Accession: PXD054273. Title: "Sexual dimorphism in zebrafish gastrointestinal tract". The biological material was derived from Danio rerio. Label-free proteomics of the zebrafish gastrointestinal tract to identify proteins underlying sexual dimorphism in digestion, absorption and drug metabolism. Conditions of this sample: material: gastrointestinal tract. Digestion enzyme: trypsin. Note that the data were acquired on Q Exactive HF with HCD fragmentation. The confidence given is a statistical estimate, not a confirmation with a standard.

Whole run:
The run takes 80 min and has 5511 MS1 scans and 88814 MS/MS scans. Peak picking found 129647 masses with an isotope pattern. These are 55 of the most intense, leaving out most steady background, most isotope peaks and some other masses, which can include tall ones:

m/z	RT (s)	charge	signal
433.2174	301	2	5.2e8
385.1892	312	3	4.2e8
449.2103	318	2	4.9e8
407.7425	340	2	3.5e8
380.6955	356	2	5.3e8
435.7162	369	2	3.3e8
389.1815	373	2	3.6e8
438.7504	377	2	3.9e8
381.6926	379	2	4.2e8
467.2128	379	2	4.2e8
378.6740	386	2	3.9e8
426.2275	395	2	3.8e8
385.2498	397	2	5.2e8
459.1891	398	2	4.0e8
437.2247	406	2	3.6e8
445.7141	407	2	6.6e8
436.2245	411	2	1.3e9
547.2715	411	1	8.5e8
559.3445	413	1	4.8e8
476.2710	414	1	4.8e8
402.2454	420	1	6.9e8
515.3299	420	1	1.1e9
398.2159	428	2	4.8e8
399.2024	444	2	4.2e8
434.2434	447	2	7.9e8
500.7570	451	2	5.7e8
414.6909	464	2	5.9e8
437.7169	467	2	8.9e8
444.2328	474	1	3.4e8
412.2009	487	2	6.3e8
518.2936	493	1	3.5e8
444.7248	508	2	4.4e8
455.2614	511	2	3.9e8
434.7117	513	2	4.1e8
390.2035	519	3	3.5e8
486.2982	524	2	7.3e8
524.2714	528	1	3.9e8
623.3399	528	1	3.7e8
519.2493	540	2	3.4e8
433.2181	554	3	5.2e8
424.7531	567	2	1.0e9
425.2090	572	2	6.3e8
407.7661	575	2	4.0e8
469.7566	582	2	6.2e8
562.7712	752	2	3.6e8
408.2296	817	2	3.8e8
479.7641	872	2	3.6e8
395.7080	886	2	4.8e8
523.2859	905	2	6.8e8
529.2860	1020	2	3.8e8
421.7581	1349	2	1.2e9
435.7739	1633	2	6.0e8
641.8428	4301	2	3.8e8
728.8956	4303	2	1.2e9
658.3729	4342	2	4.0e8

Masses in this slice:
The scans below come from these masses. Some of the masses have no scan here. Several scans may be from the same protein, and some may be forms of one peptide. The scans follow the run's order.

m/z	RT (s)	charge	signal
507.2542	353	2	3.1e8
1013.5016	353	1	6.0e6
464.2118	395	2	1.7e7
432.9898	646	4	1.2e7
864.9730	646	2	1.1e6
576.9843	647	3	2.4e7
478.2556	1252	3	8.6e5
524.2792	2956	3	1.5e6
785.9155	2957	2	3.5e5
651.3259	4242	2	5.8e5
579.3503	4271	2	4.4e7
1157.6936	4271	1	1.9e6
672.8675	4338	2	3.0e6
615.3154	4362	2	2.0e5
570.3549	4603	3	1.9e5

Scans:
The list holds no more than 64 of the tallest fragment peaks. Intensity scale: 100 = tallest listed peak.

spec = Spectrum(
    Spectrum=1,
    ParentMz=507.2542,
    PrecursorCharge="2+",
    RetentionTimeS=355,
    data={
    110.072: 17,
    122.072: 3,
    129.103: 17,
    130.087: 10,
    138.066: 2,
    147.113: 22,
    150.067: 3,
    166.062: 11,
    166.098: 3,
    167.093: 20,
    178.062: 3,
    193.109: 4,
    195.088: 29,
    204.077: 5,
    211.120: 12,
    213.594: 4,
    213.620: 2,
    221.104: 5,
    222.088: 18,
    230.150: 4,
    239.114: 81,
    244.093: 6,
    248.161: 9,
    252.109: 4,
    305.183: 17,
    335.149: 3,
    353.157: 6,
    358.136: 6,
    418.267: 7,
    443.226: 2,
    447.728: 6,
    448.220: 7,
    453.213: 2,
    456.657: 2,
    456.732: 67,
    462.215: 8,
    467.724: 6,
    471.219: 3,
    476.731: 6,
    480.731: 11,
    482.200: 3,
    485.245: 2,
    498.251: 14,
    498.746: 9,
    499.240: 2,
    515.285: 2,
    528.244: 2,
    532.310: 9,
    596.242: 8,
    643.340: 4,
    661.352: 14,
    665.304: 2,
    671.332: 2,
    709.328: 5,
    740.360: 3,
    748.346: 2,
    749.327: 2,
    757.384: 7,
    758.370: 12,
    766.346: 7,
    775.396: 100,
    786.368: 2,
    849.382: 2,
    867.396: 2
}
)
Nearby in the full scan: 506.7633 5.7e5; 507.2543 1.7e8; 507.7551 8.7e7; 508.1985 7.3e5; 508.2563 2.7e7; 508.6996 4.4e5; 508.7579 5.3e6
Match: THNENLGTK (0.99)
Identified fragments: 110.072: H immonium, 129.103: y1-H2O, 130.087: y1-NH3, 147.113: y1, 211.120: a2, 221.104: b2-H2O, 230.150: y2-H2O, 239.114: b2, 244.093: NE internal, 248.161: y2, 252.109: HN internal, 305.183: y3, 335.149: b3-H2O, 353.157: b3, 358.136: NEN internal, 418.267: y4, 447.728: y8-H2O++, 448.220: y8-NH3++, 456.732: y8++, 471.219: NENL internal, 482.200: b4, 498.251: prec-H2O++, 498.746: prec-NH3++, 515.285: y5-NH3, 532.310: y5, 596.242: b5, 643.340: y6-H2O, 661.352: y6, 709.328: b6, 748.346: b7-H2O, 749.327: b7-NH3, 757.384: y7-H2O, 758.370: y7-NH3, 766.346: b7, 775.396: y7, 849.382: b8-H2O, 867.396: b8

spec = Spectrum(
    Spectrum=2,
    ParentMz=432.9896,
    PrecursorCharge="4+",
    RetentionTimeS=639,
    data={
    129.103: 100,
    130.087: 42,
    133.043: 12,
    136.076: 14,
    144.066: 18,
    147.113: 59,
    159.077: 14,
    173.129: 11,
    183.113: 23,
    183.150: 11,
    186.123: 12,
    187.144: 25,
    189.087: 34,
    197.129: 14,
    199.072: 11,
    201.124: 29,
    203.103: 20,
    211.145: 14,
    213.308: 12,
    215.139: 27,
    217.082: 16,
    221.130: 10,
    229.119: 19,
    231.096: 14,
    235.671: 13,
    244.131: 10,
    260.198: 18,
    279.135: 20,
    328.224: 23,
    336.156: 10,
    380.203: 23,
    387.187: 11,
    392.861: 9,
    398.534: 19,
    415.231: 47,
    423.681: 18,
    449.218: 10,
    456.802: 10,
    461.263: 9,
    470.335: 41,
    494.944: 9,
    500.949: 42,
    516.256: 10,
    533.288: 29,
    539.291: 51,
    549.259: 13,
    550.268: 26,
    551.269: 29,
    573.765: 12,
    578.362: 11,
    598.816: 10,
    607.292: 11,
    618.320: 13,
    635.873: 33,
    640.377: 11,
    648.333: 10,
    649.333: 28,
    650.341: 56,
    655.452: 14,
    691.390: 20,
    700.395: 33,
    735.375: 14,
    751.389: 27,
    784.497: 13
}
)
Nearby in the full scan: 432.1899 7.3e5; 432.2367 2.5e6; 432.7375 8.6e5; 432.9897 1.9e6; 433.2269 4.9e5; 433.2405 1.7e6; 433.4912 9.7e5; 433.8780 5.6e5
Match: LDTEDKDKEGKPLLK (0.99)
Identified fragments: 129.103: y1-H2O, 130.087: y1-NH3, 147.113: y1, 187.144: y3++, 201.124: a2, 229.119: b2, 235.671: y4++, 260.198: y2, 456.802: y8++, 470.335: y4, 500.949: y13+++, 539.291: y14+++, 578.362: y10++, 635.873: y11++, 655.452: y6, 691.390: y12-H2O++, 700.395: y12++, 735.375: b13++, 784.497: y7

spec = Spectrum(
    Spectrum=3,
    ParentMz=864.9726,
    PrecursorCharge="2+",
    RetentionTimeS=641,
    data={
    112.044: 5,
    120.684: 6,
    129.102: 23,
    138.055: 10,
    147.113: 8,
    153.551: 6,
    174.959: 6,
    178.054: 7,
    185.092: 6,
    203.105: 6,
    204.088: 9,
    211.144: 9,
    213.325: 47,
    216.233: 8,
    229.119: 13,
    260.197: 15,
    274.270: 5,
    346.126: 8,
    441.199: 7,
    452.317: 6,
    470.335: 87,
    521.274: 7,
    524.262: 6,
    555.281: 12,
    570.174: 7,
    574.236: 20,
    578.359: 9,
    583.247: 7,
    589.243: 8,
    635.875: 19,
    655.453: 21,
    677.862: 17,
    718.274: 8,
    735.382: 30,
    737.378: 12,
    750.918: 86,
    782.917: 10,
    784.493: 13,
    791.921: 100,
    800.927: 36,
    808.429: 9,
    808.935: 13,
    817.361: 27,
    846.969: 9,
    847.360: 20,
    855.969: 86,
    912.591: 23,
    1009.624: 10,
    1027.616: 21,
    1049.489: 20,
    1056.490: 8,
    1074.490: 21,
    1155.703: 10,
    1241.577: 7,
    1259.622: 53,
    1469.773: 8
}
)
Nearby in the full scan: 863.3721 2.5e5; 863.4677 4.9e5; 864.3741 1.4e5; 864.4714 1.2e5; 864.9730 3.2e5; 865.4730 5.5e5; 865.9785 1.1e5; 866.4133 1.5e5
The same neutral mass as scan 2, at another charge and at about the same time. Recurring here: that scan's b13++, y1, y2, y4, y6, y7, y10++ and y11++.
Match: LDTEDKDKEGKPLLK (0.99)
Identified fragments: 129.102: y1-H2O, 147.113: y1, 211.144: PL internal, 229.119: b2, 260.197: y2, 346.126: DTE internal, 441.199: b4-H2O, 470.335: y4, 574.236: b5, 578.359: y10++, 635.875: y11++, 655.453: y6, 735.382: b13++, 750.918: y13++, 782.917: b14-H2O++, 784.493: y7, 791.921: b14++, 808.429: y14++, 808.935: y14++ M+1, 817.361: b7, 855.969: prec-H2O++, 912.591: y8, 1027.616: y9, 1056.490: b9-H2O, 1074.490: b9, 1155.703: y10, 1259.622: b11

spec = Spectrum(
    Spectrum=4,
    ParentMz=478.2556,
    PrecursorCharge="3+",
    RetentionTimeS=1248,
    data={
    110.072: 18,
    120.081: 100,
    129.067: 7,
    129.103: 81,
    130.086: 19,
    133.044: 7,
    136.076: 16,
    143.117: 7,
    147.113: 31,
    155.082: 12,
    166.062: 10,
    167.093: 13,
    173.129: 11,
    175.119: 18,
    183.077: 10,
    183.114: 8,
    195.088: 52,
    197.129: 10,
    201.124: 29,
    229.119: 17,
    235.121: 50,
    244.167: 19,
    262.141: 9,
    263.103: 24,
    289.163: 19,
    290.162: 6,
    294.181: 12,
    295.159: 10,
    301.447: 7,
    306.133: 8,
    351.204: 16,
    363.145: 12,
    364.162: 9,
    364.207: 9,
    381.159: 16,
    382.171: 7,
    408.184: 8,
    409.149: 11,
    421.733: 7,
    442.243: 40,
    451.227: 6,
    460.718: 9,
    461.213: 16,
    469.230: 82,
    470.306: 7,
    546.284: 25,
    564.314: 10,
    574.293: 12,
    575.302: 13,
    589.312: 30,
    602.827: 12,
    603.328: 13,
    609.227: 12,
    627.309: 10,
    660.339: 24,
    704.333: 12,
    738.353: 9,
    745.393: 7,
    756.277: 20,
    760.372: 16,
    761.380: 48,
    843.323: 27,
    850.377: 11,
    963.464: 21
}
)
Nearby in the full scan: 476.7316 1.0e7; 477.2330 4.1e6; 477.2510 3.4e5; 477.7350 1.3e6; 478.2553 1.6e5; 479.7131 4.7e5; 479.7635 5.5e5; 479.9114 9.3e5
Match: LDIKLDTEDKDK (0.99)
Identified fragments: 129.103: y1-H2O, 130.086: y1-NH3, 147.113: y1, 201.124: a2, 229.119: b2, 262.141: y2, 546.284: y9++, 602.827: y10++, 603.328: y10++ M+1, 660.339: y11++, 850.377: y7, 963.464: y8

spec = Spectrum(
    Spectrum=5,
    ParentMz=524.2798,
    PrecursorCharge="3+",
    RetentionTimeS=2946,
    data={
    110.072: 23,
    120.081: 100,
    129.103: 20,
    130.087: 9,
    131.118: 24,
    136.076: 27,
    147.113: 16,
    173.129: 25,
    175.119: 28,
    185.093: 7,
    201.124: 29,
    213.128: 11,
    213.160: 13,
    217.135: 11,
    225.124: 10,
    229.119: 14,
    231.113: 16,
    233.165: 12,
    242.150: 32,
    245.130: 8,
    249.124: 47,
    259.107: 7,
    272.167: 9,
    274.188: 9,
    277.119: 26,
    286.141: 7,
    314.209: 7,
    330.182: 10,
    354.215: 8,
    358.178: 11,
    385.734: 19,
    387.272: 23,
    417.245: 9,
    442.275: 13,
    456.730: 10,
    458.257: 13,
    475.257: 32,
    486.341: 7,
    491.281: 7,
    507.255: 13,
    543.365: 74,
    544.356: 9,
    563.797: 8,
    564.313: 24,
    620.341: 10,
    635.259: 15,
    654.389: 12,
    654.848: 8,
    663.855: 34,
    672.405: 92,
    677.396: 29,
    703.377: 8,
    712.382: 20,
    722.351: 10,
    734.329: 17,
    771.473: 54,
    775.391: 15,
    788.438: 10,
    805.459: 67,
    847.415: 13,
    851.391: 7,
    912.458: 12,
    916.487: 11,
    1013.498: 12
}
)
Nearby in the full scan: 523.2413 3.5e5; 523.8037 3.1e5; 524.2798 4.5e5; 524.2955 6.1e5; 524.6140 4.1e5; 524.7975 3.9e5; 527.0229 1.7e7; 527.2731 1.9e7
Against scan 1, this peptide measures about 557.32 Da heavier. Shared peaks include that scan's y1, y7 and y8++.
Match: FPSLLTHNENLGTK (0.99)
Identified fragments: 110.072: H immonium, 120.081: F immonium, 129.103: y1-H2O, 130.087: y1-NH3, 147.113: y1, 201.124: y4-NH3++, 217.135: a2, 245.130: b2, 314.209: SLL internal, 456.730: y8++, 475.257: y13+++, 507.255: y9++, 563.797: y10++, 620.341: y11++, 654.848: y12-H2O++, 663.855: y12++, 703.377: y13-H2O++, 712.382: y13++, 775.391: y7, 912.458: y8, 1013.498: y9
Likely also present: EFVEGVLVR, charge 2, m/z 524.30; its peaks: 175.119: y1, 274.188: y2, 277.119: b2, 387.272: y3, 486.341: y4, 543.365: y5, 672.405: y6, 771.473: y7

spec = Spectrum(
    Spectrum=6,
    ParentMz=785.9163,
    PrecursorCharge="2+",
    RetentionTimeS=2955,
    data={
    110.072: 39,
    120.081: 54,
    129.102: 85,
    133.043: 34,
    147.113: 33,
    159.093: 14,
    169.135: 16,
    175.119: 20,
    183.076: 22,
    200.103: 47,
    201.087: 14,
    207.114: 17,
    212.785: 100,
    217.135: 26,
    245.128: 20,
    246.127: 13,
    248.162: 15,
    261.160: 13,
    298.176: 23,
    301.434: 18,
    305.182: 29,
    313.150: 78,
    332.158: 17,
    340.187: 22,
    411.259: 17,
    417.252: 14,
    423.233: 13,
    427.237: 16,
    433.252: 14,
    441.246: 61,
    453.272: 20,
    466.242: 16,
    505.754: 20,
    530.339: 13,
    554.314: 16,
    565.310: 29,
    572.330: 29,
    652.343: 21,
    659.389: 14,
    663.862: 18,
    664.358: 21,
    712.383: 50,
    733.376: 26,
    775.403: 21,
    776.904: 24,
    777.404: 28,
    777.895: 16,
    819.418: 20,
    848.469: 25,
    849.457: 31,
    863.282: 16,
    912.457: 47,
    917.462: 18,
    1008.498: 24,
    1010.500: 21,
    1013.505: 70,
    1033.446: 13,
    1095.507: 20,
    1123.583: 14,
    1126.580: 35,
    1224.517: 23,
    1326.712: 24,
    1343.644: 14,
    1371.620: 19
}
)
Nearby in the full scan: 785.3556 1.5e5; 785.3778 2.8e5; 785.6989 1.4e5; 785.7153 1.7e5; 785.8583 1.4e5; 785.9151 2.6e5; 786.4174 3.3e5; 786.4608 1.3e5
The same neutral mass as scan 5, at another charge and at about the same time. Shared peaks include that scan's b2, y1, y7, y8, y9, y12++ and y13++.
Match: FPSLLTHNENLGTK (0.99)
Identified fragments: 110.072: H immonium, 120.081: F immonium, 129.102: y1-H2O, 147.113: y1, 217.135: a2, 245.128: b2, 248.162: y2, 298.176: PSL internal, 305.182: y3, 332.158: b3, 411.259: PSLL internal, 427.237: b4-H2O, 466.242: LTHN internal, 659.389: b6, 663.862: y12++, 664.358: y12++ M+1, 712.383: y13++, 775.403: y7, 776.904: prec-H2O++, 777.404: prec-NH3++, 912.457: y8, 1013.505: y9, 1126.580: y10, 1326.712: y12

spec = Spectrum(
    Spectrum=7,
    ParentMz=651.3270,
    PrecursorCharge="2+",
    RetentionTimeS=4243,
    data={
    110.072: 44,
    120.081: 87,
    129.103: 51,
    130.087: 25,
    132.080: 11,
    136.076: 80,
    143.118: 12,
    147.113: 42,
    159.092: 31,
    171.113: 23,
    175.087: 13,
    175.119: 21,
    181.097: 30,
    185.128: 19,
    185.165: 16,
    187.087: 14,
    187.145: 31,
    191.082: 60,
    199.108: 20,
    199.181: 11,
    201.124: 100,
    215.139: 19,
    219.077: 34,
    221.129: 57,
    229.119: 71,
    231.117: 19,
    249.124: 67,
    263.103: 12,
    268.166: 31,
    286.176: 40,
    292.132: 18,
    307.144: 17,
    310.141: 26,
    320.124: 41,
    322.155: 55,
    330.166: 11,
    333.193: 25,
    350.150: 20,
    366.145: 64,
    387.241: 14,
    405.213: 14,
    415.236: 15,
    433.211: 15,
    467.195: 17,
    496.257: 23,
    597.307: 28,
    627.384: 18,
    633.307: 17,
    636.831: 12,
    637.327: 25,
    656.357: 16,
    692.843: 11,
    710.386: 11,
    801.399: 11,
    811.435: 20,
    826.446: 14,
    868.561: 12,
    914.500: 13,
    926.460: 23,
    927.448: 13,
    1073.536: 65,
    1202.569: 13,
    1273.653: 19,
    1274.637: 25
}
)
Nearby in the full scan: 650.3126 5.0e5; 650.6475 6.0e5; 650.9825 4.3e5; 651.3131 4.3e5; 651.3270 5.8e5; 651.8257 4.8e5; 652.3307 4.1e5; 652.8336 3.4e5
Match: VEFDTLTYWK (0.99)
Identified fragments: 120.081: F immonium, 129.103: y1-H2O, 130.087: y1-NH3, 136.076: Y immonium, 147.113: y1, 159.092: W immonium, 201.124: a2, 229.119: b2, 330.166: DTL internal, 333.193: y2, 496.257: y3, 597.307: y4, 710.386: y5, 811.435: y6, 926.460: y7, 1073.536: y8, 1202.569: y9

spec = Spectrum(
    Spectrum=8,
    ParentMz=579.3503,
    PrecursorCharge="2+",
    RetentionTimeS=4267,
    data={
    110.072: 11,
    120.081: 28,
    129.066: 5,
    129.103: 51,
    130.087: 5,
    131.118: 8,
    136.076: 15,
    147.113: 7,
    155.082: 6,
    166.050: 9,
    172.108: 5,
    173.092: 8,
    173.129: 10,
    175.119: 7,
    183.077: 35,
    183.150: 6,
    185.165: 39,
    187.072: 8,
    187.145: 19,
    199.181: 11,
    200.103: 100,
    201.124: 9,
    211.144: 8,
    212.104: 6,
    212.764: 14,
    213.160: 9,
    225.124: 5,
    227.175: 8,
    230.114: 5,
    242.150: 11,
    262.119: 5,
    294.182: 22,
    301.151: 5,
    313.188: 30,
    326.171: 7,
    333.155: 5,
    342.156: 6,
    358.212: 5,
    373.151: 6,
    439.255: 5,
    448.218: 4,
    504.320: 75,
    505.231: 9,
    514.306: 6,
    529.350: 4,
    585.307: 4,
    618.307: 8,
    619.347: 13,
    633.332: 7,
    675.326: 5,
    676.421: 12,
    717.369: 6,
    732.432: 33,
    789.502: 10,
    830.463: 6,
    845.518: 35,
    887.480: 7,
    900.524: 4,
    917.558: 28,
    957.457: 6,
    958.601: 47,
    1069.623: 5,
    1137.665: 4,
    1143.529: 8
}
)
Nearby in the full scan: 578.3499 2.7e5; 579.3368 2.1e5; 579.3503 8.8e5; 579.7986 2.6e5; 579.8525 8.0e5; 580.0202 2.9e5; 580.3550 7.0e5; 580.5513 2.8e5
Match: AQLILDPIFK (0.99)
Identified fragments: 120.081: F immonium, 129.103: y1-H2O, 130.087: y1-NH3, 147.113: y1, 172.108: a2, 183.077: b2-NH3, 183.150: PI-CO internal, 199.181: LI-CO internal, 200.103: b2, 211.144: PI internal, 227.175: LI internal, 242.150: QL internal, 294.182: y2, 313.188: b3, 326.171: LDP internal, 358.212: PIF internal, 439.255: ILDP internal, 504.320: y4, 619.347: y5, 732.432: y6, 845.518: y7, 958.601: y8, 1069.623: y9-NH3

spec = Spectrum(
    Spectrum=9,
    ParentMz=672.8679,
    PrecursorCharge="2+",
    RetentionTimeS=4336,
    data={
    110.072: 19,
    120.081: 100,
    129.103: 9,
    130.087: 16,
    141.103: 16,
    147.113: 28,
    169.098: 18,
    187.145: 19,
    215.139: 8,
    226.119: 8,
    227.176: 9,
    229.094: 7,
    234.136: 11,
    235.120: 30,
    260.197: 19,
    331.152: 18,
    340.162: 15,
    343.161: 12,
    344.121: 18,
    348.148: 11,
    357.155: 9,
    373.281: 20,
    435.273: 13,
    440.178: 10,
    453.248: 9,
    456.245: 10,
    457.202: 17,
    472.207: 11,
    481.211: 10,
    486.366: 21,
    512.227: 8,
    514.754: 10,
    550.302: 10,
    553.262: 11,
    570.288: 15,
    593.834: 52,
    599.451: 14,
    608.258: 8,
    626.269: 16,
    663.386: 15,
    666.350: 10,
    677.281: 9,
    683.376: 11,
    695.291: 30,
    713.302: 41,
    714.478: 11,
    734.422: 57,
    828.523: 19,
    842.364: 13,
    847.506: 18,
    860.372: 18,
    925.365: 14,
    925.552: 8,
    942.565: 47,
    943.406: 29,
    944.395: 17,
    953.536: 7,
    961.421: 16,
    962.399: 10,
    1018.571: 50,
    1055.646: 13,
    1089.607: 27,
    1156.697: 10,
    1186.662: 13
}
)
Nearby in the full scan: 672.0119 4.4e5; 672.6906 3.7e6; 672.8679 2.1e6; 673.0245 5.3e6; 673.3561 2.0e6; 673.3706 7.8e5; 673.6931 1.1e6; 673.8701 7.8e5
Match: GTPAGNIALDLFR (0.99)
Identified fragments: 120.081: F immonium, 226.119: PAG internal, 340.162: PAGN internal, 435.273: y3, 453.248: PAGNI internal, 550.302: y4, 593.834: y11++, 663.386: y5, 734.422: y6, 847.506: y7, 1018.571: y9, 1089.607: y10, 1186.662: y11
Likely also present: HPNYNSFTINNDILLIK, charge 3, m/z 672.69; its peaks: 147.113: y1, 235.120: b2, 260.197: y2, 373.281: y3, 486.366: y4, 512.227: b4, 599.451: y5, 626.269: b5, 713.302: b6, 714.478: y6, 828.523: y7, 860.372: b7, 942.565: y8, 961.421: b8, 1055.646: y9, 1156.697: y10

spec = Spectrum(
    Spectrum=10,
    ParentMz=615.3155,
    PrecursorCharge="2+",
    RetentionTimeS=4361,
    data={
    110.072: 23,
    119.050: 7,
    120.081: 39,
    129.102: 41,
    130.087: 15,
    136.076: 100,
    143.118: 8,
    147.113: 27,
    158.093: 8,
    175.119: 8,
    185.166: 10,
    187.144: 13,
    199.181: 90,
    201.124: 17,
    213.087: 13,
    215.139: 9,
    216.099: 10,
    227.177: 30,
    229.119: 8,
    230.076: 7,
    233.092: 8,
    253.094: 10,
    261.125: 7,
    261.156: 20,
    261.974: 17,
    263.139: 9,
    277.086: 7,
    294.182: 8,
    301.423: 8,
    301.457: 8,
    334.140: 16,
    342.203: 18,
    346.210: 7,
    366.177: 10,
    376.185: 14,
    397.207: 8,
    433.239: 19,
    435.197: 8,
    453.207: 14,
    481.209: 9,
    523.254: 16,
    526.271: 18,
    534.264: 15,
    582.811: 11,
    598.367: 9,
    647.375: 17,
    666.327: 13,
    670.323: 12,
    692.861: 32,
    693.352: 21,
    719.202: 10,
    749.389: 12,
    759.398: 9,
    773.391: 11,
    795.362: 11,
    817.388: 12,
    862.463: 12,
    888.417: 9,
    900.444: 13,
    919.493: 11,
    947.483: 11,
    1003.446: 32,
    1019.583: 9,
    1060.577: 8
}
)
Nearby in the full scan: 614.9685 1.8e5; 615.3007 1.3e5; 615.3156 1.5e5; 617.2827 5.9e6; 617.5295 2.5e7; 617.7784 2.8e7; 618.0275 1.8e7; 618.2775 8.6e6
Match: LLDAFFFDNK (0.99)
Identified fragments: 120.081: F immonium, 129.102: y1-H2O, 130.087: y1-NH3, 147.113: y1, 199.181: a2, 227.177: b2, 261.156: y2, 334.140: DAF internal, 342.203: b3, 376.185: y3, 481.209: DAFF internal, 523.254: y4, 670.323: y5, 817.388: y6, 888.417: y7, 1003.446: y8
Likely also present: HDLSVNEEGSQTISAQK, charge 3, m/z 614.97; its peaks: 253.094: b2, 346.210: y3, 366.177: b3, 433.239: y4, 453.207: b4, 647.375: y6, 795.362: b7, 862.463: y8

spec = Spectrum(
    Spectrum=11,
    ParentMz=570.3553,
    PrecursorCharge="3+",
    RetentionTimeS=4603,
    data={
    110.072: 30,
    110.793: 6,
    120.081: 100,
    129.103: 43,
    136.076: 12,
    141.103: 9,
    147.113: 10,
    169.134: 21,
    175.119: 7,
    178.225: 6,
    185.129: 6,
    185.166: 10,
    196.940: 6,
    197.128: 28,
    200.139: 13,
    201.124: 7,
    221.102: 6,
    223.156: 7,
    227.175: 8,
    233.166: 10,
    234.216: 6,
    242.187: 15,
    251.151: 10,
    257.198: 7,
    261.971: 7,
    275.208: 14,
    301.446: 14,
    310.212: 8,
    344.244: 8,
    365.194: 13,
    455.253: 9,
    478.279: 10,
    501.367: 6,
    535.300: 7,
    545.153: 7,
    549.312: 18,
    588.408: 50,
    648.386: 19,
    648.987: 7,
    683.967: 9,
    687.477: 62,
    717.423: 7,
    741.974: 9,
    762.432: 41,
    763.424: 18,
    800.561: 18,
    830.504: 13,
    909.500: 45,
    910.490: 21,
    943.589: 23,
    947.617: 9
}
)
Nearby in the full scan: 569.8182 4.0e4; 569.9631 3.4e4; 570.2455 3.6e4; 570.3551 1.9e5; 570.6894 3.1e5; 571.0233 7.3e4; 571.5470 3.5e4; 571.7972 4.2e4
Match: NIHLAVNFLVSLLKK (0.99)
Identified fragments: 110.072: H immonium, 120.081: F immonium, 129.103: y1-H2O, 147.113: y1, 185.129: LA internal, 200.139: a2, 201.124: SL internal, 223.156: IH-CO internal, 227.175: LL internal, 242.187: LK internal, 251.151: IH internal, 257.198: y2-H2O, 275.208: y2, 344.244: y6++, 365.194: b3, 455.253: b8++, 478.279: b4, 501.367: y4, 549.312: b5, 588.408: y5, 648.386: b6, 687.477: y6, 762.432: b7, 800.561: y7, 909.500: b8, 947.617: y8

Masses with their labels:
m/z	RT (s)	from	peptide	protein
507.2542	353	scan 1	THNENLGTK	rpl10a
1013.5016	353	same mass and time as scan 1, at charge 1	THNENLGTK	rpl10a
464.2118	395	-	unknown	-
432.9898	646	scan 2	LDTEDKDKEGKPLLK	eef2b
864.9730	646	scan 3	LDTEDKDKEGKPLLK	eef2b
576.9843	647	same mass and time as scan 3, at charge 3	LDTEDKDKEGKPLLK	eef2b
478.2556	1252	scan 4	LDIKLDTEDKDK	eef2b
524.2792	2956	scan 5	FPSLLTHNENLGTK	rpl10a
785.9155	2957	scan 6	FPSLLTHNENLGTK	rpl10a
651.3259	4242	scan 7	VEFDTLTYWK	ttr
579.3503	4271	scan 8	AQLILDPIFK	eef2b
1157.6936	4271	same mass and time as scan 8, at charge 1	AQLILDPIFK	eef2b
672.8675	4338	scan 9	GTPAGNIALDLFR	ttr
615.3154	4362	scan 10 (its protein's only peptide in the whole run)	LLDAFFFDNK	stk10 (rests on one peptide)
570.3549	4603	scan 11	NIHLAVNFLVSLLKK	rpl10a

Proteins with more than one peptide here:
- Scans 1, 5, 6 and 11: 3 peptides of Large ribosomal subunit protein uL1 (rpl10a, Q6PC69). These scans cover residues 133-146 and 181-195 of its 216 residues.
- Scans 2, 3, 4 and 8: 3 peptides of Elongation factor 2b (eef2b, Q6P3J5). These scans cover residues 290-299 and 319-337 of its 858 residues.
- Scans 7 and 9: 2 peptides of Transthyretin (ttr, B8JLL8). These scans cover residues 44-56 and 93-102 of its 149 residues.